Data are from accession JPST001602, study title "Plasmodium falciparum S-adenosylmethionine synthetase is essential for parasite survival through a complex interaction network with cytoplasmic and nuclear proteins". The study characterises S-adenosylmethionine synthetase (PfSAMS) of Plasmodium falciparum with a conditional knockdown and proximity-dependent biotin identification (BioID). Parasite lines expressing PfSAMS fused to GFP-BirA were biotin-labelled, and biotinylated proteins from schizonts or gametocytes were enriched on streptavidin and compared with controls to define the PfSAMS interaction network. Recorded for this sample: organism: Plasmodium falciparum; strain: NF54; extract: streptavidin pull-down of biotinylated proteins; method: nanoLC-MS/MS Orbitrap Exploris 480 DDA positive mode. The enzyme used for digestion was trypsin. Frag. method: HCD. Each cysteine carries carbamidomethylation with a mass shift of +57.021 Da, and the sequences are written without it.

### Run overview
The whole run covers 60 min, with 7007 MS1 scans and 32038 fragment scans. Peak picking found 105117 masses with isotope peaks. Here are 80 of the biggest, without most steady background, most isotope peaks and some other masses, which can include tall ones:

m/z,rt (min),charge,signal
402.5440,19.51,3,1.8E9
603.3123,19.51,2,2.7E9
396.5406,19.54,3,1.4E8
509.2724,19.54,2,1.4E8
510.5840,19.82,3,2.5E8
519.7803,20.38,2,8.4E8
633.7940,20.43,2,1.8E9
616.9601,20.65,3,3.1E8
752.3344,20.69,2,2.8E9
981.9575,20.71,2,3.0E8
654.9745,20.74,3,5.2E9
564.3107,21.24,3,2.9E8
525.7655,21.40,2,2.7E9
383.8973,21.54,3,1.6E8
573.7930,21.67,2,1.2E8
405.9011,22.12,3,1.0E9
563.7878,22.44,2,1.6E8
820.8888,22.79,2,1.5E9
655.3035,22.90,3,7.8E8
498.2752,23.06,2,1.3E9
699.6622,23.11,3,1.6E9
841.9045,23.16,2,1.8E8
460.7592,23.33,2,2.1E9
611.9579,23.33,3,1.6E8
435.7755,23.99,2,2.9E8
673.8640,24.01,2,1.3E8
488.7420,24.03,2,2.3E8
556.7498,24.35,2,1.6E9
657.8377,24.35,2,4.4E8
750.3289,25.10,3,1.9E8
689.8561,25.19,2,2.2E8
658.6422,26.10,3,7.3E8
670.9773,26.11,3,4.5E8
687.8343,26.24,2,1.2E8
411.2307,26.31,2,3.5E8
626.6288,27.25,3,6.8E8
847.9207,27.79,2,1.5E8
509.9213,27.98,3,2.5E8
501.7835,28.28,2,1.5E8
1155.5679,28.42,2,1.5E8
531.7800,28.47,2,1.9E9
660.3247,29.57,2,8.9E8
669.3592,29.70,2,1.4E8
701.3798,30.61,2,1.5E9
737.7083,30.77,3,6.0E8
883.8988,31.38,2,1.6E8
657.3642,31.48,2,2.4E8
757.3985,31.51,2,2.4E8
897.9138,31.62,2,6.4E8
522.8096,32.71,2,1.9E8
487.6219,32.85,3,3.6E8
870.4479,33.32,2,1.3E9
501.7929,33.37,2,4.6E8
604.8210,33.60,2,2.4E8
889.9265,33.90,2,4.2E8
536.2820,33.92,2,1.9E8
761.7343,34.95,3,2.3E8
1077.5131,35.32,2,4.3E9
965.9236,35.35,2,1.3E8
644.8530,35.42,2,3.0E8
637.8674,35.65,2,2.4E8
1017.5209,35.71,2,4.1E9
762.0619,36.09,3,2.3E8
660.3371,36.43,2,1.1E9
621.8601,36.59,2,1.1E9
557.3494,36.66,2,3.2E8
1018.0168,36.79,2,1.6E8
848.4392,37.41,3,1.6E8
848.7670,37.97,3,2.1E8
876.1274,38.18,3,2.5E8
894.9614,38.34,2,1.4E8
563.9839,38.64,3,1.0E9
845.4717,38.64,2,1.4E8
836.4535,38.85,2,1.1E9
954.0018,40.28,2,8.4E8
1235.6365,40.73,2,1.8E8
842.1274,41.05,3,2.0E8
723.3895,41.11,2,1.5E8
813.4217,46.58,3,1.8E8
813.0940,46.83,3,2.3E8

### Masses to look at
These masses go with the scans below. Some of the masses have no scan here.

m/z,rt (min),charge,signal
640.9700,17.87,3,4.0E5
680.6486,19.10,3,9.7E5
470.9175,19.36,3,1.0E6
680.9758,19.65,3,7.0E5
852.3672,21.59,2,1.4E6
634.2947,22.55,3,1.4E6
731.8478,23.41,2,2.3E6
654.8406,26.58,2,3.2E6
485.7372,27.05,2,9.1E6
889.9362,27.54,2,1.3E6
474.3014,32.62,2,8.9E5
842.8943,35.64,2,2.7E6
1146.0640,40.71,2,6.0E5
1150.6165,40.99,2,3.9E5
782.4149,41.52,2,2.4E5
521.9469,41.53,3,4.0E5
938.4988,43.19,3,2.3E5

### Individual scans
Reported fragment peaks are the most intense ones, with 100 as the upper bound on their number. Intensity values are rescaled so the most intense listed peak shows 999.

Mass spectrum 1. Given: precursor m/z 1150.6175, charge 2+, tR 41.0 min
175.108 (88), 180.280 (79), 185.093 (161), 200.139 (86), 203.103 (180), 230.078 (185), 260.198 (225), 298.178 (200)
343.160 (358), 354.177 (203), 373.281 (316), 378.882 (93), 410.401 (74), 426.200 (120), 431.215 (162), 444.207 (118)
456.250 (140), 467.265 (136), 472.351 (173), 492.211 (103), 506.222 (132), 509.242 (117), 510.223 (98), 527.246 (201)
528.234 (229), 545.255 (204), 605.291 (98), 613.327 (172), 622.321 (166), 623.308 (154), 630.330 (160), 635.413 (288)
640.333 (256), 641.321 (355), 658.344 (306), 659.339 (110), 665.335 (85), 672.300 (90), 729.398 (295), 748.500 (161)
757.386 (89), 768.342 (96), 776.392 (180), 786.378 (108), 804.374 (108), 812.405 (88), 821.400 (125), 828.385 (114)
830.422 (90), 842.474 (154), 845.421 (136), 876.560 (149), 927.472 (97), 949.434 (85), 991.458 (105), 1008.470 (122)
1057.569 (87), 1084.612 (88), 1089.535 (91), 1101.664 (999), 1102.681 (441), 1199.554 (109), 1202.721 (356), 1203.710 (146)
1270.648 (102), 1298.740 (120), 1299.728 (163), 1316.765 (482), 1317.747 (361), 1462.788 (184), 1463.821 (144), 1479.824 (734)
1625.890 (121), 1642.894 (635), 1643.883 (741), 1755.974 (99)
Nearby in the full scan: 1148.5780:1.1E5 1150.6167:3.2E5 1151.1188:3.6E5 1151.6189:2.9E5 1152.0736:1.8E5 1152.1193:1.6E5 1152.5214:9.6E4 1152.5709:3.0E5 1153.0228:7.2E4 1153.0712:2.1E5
Assignments:
260.198	y2 +LK
373.281	y3 +I
472.351	y4 +V
635.413	y5 +Y
748.500	y6 +L
876.560	y7 +Q
1101.664	y9 +PQ
1202.721	y10 +T
1316.765	y11 +N
1479.824	y12 +Y
1642.894	y13 +Y
1755.974	y14 +L
203.103	b2 +TT
431.215	b4 +ID
545.255	b5 +N
658.344	b6 +L
821.400	b7 +Y
1199.554	b10 +YNT
1298.740	y11-H2O
1299.728	y11-NH3
1462.788	y12-NH3
185.093	b2-H2O
298.178	b3-H2O
527.246	b5-H2O
528.234	b5-NH3
640.333	b6-H2O
641.321	b6-NH3
804.374	b7-NH3
175.108	a2
230.078	int. DN
343.160	int. IDN
354.177	int. PQQ
444.207	int. TIDN
456.250	int. IDNL
467.265	int. PQQL
506.222	int. DNLY
630.330	int. PQQLY
729.398	int. PQQLYV
1643.883	y13 iso1
Assignment: TTIDNLYYNTPQQLYVILK
Estimated probability: 0.99

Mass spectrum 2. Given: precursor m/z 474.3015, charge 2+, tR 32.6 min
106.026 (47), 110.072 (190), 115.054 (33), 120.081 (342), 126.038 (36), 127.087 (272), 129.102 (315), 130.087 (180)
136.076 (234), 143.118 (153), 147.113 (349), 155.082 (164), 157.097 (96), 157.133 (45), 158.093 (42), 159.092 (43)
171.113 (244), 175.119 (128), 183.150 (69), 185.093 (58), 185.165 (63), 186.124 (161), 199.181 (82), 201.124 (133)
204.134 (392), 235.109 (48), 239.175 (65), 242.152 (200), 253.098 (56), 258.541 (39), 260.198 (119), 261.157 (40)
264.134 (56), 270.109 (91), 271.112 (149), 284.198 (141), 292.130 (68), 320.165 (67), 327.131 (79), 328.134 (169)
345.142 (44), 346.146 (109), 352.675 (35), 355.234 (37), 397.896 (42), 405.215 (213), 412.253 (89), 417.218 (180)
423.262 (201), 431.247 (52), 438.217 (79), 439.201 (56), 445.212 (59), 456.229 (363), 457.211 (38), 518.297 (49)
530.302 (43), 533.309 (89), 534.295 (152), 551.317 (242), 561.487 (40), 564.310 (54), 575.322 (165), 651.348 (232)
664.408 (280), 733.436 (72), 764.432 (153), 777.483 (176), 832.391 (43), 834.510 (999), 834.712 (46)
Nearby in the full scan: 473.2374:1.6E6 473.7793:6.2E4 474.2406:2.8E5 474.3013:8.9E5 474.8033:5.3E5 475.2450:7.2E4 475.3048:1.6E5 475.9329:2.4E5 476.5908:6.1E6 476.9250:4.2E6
Assignments:
147.113	y1 +K
260.198	y2 +I
423.262	y3 +Y
551.317	y4 +Q
664.408	y5 +I
777.483	y6 +L
834.510	y7 +G
171.113	b2 +IG
284.198	b3 +L
129.102	y1-H2O
130.087	y1-NH3
533.309	y4-H2O
534.295	y4-NH3
143.118	a2
355.234	int. LIQ
405.215	int. IQY
518.297	int. LIQY
136.076	Imm-Y
Assignment: IGLIQYIK
Estimated probability: 0.99

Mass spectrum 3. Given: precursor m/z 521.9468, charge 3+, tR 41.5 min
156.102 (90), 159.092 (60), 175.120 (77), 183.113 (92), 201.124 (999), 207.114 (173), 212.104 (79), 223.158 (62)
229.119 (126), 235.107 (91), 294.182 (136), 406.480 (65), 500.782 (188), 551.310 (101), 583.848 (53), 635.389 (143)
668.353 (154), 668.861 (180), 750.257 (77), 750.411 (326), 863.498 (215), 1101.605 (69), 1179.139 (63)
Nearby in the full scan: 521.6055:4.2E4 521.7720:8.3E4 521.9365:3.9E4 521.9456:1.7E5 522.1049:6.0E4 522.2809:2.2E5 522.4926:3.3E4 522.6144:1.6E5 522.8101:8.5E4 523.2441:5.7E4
Assignments:
175.120	y1 +R
635.389	y5
750.411	y6 +D
863.498	y7 +I
500.782	y8++ +H
1101.605	y9 +T
551.310	y9++
668.353	y11++ +SF
229.119	b2 +DI
201.124	a2
207.114	int. SF-CO
235.107	int. SF
668.861	y11++ iso1
Assignment: DISFTHIDLSLFR
Estimated probability: 0.99

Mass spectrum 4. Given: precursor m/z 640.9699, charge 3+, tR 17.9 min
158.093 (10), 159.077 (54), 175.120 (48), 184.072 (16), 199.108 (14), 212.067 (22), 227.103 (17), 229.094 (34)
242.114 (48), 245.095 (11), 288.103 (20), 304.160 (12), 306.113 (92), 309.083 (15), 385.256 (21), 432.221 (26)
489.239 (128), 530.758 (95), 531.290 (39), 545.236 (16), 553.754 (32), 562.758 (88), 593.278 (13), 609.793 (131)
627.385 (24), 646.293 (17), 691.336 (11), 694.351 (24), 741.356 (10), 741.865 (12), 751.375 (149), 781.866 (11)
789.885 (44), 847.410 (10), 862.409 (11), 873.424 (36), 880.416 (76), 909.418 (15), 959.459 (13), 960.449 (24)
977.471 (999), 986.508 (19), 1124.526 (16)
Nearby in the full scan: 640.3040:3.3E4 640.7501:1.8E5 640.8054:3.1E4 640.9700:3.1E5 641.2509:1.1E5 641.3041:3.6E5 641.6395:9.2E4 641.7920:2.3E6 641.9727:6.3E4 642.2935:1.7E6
Assignments:
175.120	y1 +R
646.293	y5
873.424	y7 +NI
986.508	y8 +I
741.356	y12++
789.885	y13++ +P
229.094	b2 +NN
158.093	y1-NH3
212.067	b2-NH3
Assignment: NNNPTQEHININENNR
Estimated probability: 0.90

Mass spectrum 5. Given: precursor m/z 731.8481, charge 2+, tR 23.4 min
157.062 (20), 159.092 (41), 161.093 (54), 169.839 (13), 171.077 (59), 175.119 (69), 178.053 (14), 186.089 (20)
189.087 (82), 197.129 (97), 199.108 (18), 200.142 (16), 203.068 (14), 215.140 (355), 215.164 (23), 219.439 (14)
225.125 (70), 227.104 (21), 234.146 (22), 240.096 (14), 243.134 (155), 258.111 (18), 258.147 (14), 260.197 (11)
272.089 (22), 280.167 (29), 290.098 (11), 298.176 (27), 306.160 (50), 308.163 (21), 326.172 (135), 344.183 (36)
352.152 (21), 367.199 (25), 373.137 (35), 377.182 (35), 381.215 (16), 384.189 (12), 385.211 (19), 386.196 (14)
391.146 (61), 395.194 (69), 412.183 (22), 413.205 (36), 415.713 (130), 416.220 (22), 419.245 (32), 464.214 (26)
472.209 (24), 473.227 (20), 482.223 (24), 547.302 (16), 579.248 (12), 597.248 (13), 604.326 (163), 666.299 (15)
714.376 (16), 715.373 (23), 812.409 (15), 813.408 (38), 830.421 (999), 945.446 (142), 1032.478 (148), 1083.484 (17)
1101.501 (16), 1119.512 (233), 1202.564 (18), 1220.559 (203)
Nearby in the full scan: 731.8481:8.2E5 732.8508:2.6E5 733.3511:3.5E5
Assignments:
175.119	y1 +R
306.160	y2 +M
419.245	y3 +I
547.302	y4 +Q
604.326	y5 +G
830.421	y7 +PE
415.713	y7++
945.446	y8 +D
473.227	y8++
1032.478	y9 +S
1119.512	y10 +S
1220.559	y11 +T
243.134	b2 +EL
344.183	b3 +T
812.409	y7-H2O
1101.501	y10-H2O
225.125	b2-H2O
326.172	b3-H2O
413.205	b4-H2O
215.140	a2
161.093	int. TS-CO
171.077	int. TS-H2O
186.089	int. GQ
189.087	int. TS
199.108	int. PE-CO
203.068	int. SD
227.104	int. PE
272.089	int. SSD-H2O
290.098	int. SSD
391.146	int. TSSD
412.183	int. PEGQ
Assignment: ELTSSDPEGQIMR
Estimated probability: 0.99

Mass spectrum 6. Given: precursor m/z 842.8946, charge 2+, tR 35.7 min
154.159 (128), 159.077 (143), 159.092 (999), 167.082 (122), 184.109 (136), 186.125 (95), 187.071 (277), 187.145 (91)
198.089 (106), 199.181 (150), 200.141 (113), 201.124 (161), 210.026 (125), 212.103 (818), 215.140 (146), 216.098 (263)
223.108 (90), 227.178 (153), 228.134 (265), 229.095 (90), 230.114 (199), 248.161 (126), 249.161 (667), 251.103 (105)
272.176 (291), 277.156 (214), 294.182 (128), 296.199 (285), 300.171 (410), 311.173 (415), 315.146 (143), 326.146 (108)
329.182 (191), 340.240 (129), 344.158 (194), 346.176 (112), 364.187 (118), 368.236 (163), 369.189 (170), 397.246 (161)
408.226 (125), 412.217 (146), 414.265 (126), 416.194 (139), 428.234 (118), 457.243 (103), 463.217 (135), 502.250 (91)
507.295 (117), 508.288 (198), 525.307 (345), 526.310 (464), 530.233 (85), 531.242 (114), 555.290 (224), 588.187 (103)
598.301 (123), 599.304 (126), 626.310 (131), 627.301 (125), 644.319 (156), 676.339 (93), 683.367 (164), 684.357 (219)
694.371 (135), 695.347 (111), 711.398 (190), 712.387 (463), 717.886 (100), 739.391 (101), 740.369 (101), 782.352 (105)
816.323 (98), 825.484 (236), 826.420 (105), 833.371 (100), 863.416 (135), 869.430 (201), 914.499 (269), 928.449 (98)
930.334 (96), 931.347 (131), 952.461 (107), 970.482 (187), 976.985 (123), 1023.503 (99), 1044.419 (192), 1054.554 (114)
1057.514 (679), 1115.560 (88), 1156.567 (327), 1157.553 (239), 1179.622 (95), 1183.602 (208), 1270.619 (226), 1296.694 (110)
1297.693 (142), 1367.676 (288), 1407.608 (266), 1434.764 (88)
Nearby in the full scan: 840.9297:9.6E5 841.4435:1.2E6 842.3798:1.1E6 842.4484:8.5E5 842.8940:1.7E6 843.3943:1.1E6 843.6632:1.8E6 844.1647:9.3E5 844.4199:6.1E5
Assignments:
294.182	y2 +FK
408.226	y3 +N
555.290	y4 +F
869.430	y6 +WQ
970.482	y7 +T
1057.514	y8 +S
1156.567	y9 +V
1270.619	y10 +N
1367.676	y11 +P
187.071	b2 +GE
277.156	y2-NH3
952.461	y7-H2O
627.301	y10-NH3++
159.077	a2
311.173	int. PNV
416.194	int. TWQ
159.092	Imm-W
Assignment: GEMPNVSTWQFNFK
Estimated probability: 0.99

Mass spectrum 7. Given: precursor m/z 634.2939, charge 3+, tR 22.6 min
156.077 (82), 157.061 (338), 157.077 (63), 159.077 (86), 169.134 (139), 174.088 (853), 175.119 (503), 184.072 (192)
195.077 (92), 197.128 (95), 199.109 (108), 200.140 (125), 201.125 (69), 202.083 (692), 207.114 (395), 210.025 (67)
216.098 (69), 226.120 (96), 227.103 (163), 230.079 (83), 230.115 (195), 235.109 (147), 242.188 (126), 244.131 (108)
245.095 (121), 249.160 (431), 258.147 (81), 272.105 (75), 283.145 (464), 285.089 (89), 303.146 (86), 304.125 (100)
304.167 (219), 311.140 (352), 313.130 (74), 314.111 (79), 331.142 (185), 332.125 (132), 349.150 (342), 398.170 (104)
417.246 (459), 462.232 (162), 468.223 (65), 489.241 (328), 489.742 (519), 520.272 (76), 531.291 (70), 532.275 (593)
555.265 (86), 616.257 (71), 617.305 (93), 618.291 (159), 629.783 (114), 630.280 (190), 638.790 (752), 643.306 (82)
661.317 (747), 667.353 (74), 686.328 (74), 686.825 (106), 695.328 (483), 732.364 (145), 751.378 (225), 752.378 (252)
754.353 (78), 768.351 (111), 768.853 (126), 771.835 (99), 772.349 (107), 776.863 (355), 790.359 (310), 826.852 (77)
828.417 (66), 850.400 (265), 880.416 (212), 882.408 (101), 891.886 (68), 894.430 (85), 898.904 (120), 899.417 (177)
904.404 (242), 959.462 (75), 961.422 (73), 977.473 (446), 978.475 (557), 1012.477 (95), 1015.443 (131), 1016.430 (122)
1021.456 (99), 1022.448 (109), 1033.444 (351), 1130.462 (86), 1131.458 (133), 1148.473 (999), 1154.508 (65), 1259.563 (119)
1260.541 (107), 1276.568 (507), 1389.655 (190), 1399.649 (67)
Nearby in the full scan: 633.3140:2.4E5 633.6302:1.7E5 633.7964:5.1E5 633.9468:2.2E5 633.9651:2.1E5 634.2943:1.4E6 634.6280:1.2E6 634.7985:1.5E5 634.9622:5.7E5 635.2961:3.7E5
Assignments:
175.119	y1 +R
417.246	y3 +IE
532.275	y4 +D
661.317	y5 +E
790.359	y6 +E
904.404	y7 +N
1033.444	y8 +E
1148.473	y9 +D
1276.568	y10 +K
638.790	y10++
1389.655	y11 +I
695.328	y11++
776.863	y12++ +Y
850.400	y13++ +F
202.083	b2 +NS
349.150	b3 +F
643.306	y5-H2O
772.349	y6-H2O
1015.443	y8-H2O
1130.462	y9-H2O
629.783	y10-H2O++
630.280	y10-NH3++
686.328	y11-H2O++
768.351	y12-NH3++
184.072	b2-H2O
331.142	b3-H2O
332.125	b3-NH3
174.088	a2
207.114	int. SF-CO
235.109	int. SF
242.188	int. IK
244.131	int. KD
283.145	int. FY-CO
311.140	int. FY
398.170	int. SFY
686.825	y11-H2O++ iso1
768.853	y12-NH3++ iso1
Assignment: NSFYIKDENEEDIER
Estimated probability: 0.99

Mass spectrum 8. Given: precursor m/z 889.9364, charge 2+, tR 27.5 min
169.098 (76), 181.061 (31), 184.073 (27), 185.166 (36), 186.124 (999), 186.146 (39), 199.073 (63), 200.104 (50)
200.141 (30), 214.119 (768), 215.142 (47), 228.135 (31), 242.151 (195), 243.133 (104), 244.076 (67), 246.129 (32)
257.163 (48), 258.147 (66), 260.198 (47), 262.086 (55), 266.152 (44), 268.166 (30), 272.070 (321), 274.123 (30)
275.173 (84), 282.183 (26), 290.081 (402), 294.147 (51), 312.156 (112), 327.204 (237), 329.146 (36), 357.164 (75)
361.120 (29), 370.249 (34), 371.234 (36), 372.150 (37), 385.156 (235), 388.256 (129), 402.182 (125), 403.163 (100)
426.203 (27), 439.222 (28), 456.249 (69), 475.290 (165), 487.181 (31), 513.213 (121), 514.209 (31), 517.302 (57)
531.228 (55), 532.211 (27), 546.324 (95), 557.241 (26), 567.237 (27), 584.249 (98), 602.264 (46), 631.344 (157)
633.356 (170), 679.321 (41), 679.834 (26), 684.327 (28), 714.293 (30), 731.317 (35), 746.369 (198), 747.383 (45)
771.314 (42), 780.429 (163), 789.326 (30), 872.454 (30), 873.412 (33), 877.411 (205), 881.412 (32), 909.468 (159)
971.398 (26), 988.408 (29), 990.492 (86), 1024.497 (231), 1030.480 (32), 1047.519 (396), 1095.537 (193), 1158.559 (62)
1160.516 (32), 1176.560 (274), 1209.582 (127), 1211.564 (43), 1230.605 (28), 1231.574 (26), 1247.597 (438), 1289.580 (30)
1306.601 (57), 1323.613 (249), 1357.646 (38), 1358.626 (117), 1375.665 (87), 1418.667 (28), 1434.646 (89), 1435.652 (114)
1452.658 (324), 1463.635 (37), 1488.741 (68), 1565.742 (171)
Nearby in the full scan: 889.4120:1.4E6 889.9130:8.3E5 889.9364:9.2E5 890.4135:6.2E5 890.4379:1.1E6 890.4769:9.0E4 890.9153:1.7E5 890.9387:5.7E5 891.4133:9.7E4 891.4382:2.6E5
Assignments:
275.173	y2 +QK
388.256	y3 +L
475.290	y4 +S
546.324	y5 +A
633.356	y6 +S
780.429	y7 +F
909.468	y8 +E
1024.497	y9 +D
1095.537	y10 +A
1209.582	y11 +N
1323.613	y12 +N
1452.658	y13 +E
1565.742	y14 +I
214.119	b2 +NV
327.204	b3 +I
456.249	b4 +E
684.327	b6 +NN
257.163	y2-H2O
258.147	y2-NH3
371.234	y3-NH3
1306.601	y12-NH3
1434.646	y13-H2O
1435.652	y13-NH3
439.222	b4-NH3
186.124	a2
881.412	precursor-NH3++
242.151	int. LQ
243.133	int. IE
Assignment: NVIENNADEFSASLQK
Estimated probability: 0.99
Apparently also in the isolation window: ECLQAEGLMDNEQLK/2 at m/z 889.41, with y2 260.198, b2 290.081, b3 403.163, y4 517.302, b4 531.228, b5 602.264, y5 631.344, y6 746.369, y7 877.411, y8 990.492, y9 1047.519, y10 1176.560, y11 1247.597, y13 1488.741

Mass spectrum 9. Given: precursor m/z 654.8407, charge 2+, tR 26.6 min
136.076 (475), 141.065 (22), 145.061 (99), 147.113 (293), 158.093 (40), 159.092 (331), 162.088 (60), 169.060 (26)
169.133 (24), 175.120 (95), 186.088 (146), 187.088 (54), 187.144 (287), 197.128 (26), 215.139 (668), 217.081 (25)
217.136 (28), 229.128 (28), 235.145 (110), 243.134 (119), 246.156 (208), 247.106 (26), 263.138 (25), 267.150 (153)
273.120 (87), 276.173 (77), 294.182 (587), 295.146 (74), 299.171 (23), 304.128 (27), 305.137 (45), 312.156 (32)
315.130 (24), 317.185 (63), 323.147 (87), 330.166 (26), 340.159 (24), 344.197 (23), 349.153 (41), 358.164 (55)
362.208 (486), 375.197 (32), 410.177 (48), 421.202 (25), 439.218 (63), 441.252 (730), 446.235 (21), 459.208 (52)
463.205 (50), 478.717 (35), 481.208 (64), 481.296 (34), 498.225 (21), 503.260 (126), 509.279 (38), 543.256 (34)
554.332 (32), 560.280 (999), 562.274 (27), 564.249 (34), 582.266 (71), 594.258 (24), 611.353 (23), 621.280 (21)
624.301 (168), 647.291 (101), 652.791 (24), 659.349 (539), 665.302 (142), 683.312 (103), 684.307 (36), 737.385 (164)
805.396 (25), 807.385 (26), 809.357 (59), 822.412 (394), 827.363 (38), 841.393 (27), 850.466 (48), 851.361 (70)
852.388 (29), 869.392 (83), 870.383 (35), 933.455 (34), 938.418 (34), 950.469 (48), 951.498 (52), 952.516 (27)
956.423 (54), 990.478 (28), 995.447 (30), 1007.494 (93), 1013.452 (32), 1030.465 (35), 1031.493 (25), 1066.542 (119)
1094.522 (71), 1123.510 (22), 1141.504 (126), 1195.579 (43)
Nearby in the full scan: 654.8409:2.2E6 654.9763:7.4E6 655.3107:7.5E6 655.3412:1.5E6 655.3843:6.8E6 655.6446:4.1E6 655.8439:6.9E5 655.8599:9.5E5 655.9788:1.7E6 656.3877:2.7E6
Assignments:
147.113	y1 +K
439.218	y3 +YE
624.301	y5 +GQ
737.385	y6 +I
850.466	y7 +I
1066.542	y9 +DT
1195.579	y10 +E
243.134	b2 +LE
358.164	b3 +D
459.208	b4 +T
421.202	y3-H2O
215.139	a2
330.166	a3
299.171	int. IGQ
349.153	int. GQY
136.076	Imm-Y
Assignment: LEDTIIGQYEK
Estimated probability: 0.99
Apparently also in the isolation window: NAHSATTWSGQYVGGAEAR/3 at m/z 654.98, with y1 175.120, b2 186.088, y2 246.156, b3 323.147, y3 375.197, b4 410.177, y4 446.235, y5 503.260, y6 560.280, b6 582.266, y7 659.349, b7 683.312, y8 822.412, b8 869.392, y9 950.469, b9 956.423, y10 1007.494, y11 1094.522, b11 1141.504

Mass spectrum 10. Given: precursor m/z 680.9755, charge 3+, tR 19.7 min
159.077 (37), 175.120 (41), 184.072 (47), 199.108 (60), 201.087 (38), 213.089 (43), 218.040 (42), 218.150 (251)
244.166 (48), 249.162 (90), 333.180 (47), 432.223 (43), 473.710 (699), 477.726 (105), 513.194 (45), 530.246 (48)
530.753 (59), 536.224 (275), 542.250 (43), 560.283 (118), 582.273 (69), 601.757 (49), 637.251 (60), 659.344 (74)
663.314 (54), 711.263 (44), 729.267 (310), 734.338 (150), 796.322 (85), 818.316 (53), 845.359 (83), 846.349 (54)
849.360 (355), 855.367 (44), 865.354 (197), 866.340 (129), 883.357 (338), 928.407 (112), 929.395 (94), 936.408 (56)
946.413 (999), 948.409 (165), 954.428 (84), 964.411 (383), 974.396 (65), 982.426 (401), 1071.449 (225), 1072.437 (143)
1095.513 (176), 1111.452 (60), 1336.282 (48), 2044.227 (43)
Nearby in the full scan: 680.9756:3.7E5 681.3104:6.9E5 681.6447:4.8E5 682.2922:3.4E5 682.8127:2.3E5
Assignments:
218.150	y2 +AK
333.180	y3 +D
734.338	y7
849.360	y8 +N(+0.98)
946.413	y9 +P
473.710	y9++
530.246	y10++ +L
796.322	b7
883.357	b8 +S
982.426	b9 +V
1095.513	b10 +L
928.407	y9-H2O
929.395	y9-NH3
865.354	b8-H2O
964.411	b9-H2O
954.428	a9
213.089	int. PN(+0.98)
513.194	int. PN(+0.98)GNE
530.753	y10++ iso1
Assignment: NNVTHDDSVLPN(+0.98)GNETDAK
Estimated probability: 0.90

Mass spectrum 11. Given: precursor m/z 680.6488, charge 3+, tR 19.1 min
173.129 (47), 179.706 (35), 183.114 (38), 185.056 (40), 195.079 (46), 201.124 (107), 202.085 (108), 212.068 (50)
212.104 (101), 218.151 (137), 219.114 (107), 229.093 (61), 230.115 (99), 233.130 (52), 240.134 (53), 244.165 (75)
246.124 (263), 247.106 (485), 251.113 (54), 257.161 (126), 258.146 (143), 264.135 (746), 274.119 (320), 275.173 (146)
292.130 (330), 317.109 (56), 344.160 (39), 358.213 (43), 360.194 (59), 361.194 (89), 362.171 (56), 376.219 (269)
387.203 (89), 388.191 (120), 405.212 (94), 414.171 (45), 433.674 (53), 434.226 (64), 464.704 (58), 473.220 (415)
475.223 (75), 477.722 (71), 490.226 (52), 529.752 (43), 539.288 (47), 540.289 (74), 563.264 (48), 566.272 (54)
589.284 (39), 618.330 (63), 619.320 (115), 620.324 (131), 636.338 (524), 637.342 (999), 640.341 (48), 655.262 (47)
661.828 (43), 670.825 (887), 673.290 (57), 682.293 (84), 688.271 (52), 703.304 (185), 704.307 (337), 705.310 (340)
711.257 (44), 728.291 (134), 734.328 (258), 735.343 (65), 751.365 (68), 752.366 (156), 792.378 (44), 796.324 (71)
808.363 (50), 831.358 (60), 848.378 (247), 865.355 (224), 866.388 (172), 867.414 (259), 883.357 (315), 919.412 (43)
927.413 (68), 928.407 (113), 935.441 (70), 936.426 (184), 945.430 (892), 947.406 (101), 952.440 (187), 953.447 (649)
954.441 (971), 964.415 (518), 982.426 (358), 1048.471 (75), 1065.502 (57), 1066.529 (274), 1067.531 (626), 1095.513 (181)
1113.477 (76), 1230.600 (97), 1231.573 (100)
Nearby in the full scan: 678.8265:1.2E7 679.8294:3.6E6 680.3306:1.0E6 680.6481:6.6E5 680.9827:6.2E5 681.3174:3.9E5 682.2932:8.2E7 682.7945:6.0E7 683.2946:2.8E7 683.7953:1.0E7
Relative to scan 10, the neutral mass is about 0.98 Da lighter. Shared peaks include scan 10's b7, b8, b9, b10, y2 and y7. Shifted by that mass, divided by the ion's charge: scan 10's y8 to 848.378, y9 to 945.430, y9++ to 473.220.
Assignments:
218.151	y2 +AK
434.226	y4 +TD
563.264	y5 +E
734.328	y7 +GN
848.378	y8 +N
945.430	y9 +P
473.220	y9++
229.093	b2 +NN
566.272	b5 +VTH
796.324	b7 +DD
883.357	b8 +S
982.426	b9 +V
1095.513	b10 +L
947.406	b18++
201.124	y2-NH3
831.358	y8-NH3
927.413	y9-H2O
928.407	y9-NH3
464.704	y9-NH3++
954.441	y18-H2O++
212.068	b2-NH3
865.355	b8-H2O
433.674	b8-NH3++
964.415	b9-H2O
Assignment: NNVTHDDSVLPNGNETDAK
Estimated probability: 0.99

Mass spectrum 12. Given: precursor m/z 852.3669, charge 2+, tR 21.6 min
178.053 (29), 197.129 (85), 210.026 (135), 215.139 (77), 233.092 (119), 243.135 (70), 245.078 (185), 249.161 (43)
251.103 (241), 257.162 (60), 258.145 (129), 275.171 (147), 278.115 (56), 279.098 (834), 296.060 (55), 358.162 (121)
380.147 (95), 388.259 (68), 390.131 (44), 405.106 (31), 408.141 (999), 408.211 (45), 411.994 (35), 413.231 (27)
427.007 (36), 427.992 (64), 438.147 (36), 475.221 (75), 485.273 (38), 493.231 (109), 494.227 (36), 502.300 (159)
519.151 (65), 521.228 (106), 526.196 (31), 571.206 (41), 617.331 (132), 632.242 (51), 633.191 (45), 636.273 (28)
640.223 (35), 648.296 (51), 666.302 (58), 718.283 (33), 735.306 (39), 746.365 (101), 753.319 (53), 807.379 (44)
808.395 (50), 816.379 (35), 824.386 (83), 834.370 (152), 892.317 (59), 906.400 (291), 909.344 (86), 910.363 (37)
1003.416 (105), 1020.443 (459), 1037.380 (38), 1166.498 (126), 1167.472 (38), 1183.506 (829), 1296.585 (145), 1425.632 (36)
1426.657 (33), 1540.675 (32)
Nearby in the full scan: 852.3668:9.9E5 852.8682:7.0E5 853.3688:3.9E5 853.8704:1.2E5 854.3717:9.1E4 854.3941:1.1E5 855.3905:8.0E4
Assignments:
275.171	y2 +QK
388.259	y3 +I
502.300	y4 +N
617.331	y5 +D
746.365	y6 +E
906.400	y7 +C
1020.443	y8 +N
1183.506	y9 +Y
1296.585	y10 +I
1425.632	y11 +E
1540.675	y12 +D
279.098	b2 +YD
408.141	b3 +E
521.228	b4 +I
257.162	y2-H2O
258.145	y2-NH3
485.273	y4-NH3
1003.416	y8-NH3
390.131	b3-H2O
251.103	a2
380.147	a3
493.231	a4
215.139	int. EI-CO
243.135	int. EI
245.078	int. DE
278.115	int. YN
358.162	int. DEI
405.106	int. CED
438.147	int. YNC
519.151	int. NCED
Assignment: YDEIYNCEDNIQK
Estimated probability: 0.99

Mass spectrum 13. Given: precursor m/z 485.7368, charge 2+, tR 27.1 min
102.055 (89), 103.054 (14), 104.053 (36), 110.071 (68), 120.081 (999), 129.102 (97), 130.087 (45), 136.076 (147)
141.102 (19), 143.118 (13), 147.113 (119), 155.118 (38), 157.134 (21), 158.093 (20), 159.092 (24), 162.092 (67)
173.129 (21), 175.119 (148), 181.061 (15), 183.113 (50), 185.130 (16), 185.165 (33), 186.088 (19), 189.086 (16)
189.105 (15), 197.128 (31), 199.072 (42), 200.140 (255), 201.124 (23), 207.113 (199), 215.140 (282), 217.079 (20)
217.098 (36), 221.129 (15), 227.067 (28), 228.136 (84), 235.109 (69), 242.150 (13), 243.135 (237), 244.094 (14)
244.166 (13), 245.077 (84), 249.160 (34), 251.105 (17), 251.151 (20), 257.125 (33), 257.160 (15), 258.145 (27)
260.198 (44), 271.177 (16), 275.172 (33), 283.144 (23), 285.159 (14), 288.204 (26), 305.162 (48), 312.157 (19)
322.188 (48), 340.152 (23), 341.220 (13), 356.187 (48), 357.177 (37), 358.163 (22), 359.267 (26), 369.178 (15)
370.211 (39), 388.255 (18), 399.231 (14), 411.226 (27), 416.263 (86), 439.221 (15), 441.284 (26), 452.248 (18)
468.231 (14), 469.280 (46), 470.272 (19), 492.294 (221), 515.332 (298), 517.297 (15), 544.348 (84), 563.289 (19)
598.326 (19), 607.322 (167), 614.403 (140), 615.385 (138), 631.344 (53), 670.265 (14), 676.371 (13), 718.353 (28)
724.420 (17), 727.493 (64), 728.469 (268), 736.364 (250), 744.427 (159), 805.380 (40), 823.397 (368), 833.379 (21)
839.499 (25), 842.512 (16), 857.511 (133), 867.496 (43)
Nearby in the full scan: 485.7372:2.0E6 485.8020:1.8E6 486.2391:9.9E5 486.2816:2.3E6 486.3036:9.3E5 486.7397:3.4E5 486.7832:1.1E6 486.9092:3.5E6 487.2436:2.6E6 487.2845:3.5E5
Assignments:
175.119	y1 +R
322.188	y2 +F
492.294	y4 +GI
607.322	y5 +D
736.364	y6 +E
823.397	y7 +S
235.109	b2 +FS
158.093	y1-NH3
305.162	y2-NH3
718.353	y6-H2O
805.380	y7-H2O
217.098	b2-H2O
207.113	a2
102.055	Imm-E
120.081	Imm-F
Assignment: FSEDGIFR
Estimated probability: 0.99

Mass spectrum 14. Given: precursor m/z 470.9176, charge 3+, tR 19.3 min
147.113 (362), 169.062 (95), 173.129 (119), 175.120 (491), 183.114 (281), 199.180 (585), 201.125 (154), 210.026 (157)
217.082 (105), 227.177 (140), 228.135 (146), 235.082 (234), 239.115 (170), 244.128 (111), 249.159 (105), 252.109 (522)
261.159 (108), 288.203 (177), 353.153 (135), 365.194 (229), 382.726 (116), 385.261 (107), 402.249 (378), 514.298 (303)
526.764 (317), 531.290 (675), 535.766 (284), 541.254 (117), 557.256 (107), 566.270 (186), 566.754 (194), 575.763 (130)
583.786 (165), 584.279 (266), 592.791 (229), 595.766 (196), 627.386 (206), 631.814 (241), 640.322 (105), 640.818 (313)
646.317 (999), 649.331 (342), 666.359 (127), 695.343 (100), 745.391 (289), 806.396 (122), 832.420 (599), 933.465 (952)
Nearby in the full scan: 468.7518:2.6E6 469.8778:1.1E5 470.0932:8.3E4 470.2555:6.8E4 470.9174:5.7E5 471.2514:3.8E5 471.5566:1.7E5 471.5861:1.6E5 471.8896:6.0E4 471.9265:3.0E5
Assignments:
175.120	y1 +R
288.203	y2 +I
402.249	y3 +N
531.290	y4 +E
646.317	y5 +D
745.391	y6 +V
832.420	y7 +S
933.465	y8 +T
535.766	y9++ +H
592.791	y10++ +N
649.331	y11++ +L
227.177	b2 +IL
666.359	b6
526.764	y9-H2O++
583.786	y10-H2O++
584.279	y10-NH3++
640.322	y11-H2O++
640.818	y11-NH3++
199.180	a2
228.135	int. LN
239.115	int. HT
252.109	int. NH
365.194	int. LNH
Assignment: ILNHTSVDENIR
Estimated probability: 0.99

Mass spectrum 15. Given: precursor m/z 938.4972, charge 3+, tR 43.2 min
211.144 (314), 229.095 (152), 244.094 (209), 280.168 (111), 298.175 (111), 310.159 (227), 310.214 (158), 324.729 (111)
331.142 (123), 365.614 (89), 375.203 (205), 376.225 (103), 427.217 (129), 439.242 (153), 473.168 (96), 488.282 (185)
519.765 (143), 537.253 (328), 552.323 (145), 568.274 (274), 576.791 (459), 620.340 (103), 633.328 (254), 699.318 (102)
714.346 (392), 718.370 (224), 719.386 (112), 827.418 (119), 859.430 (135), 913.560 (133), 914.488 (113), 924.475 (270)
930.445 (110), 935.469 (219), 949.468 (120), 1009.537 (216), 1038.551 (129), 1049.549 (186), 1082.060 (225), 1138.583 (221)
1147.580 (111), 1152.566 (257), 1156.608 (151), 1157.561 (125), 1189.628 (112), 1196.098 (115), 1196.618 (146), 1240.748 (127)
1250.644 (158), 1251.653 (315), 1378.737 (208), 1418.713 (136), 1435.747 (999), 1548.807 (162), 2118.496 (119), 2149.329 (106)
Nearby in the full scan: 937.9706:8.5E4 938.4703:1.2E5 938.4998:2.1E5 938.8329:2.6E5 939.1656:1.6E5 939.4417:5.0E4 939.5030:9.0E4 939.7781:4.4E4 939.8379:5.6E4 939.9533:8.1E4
Assignments:
375.203	y3 +NNK
488.282	y4 +L
1009.537	y9
1138.583	y10 +E
1251.653	y11 +I
1435.747	y13 +PS
718.370	y13++
1548.807	y14 +L
244.094	b2 +DQ
473.168	b4 +ND
714.346	b6 +KL
924.475	b8 +PI
519.765	b9++ +N
1152.566	b10 +N
576.791	b10++
633.328	b11++ +I
1378.737	b12 +L
1418.713	y13-NH3
568.274	b10-NH3++
211.144	int. LP
229.095	int. NN
280.168	int. LPS-H2O
298.175	int. LPS
427.217	int. PSIE
Assignment: DQNDKLPINNILPSIESSSFILNNK
Estimated probability: 0.99

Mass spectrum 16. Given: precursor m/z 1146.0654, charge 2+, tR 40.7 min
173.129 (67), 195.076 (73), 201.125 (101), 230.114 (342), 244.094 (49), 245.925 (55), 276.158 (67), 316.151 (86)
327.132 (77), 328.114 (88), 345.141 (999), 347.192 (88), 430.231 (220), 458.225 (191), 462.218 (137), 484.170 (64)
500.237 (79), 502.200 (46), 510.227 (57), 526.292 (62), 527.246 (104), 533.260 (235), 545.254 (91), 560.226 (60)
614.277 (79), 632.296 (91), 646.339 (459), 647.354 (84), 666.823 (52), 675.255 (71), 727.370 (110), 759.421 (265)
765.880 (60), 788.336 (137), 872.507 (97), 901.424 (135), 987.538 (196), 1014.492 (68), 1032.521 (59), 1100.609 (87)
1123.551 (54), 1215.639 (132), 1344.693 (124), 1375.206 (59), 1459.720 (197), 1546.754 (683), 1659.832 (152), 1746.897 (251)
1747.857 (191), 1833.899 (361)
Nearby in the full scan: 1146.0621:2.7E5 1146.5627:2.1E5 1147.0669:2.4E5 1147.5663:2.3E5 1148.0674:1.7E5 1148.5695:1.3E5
Assignments:
276.158	y2 +EK
347.192	y3 +A
462.218	y4 +D
533.260	y5 +A
646.339	y6 +L
759.421	y7 +I
872.507	y8 +I
987.538	y9 +D
1100.609	y10 +I
1215.639	y11 +D
1344.693	y12 +E
1459.720	y13 +D
1546.754	y14 +S
1659.832	y15 +I
1746.897	y16 +S
1833.899	y17 +S
230.114	b2 +TQ
345.141	b3 +D
458.225	b4 +I
545.254	b5 +S
632.296	b6 +S
327.132	b3-H2O
328.114	b3-NH3
527.246	b5-H2O
614.277	b6-H2O
727.370	b7-H2O
430.231	a4
173.129	int. IS-CO
201.125	int. IS
244.094	int. QD
316.151	int. DIS
Assignment: TQDISSISDEDIDIILADAEK
Estimated probability: 0.99

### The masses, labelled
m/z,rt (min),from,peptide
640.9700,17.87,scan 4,NNNPTQEHININENNR
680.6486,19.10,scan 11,NNVTHDDSVLPNGNETDAK
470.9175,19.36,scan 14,ILNHTSVDENIR
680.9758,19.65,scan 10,NNVTHDDSVLPN(+0.98)GNETDAK
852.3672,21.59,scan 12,YDEIYNCEDNIQK
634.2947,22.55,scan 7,NSFYIKDENEEDIER
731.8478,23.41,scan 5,ELTSSDPEGQIMR
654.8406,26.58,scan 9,LEDTIIGQYEK
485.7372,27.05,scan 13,FSEDGIFR
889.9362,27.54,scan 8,NVIENNADEFSASLQK
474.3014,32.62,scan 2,IGLIQYIK
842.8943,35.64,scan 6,GEMPNVSTWQFNFK
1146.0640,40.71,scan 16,TQDISSISDEDIDIILADAEK
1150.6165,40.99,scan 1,TTIDNLYYNTPQQLYVILK
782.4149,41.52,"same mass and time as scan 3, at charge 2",DISFTHIDLSLFR
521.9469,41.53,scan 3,DISFTHIDLSLFR
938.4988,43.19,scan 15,DQNDKLPINNILPSIESSSFILNNK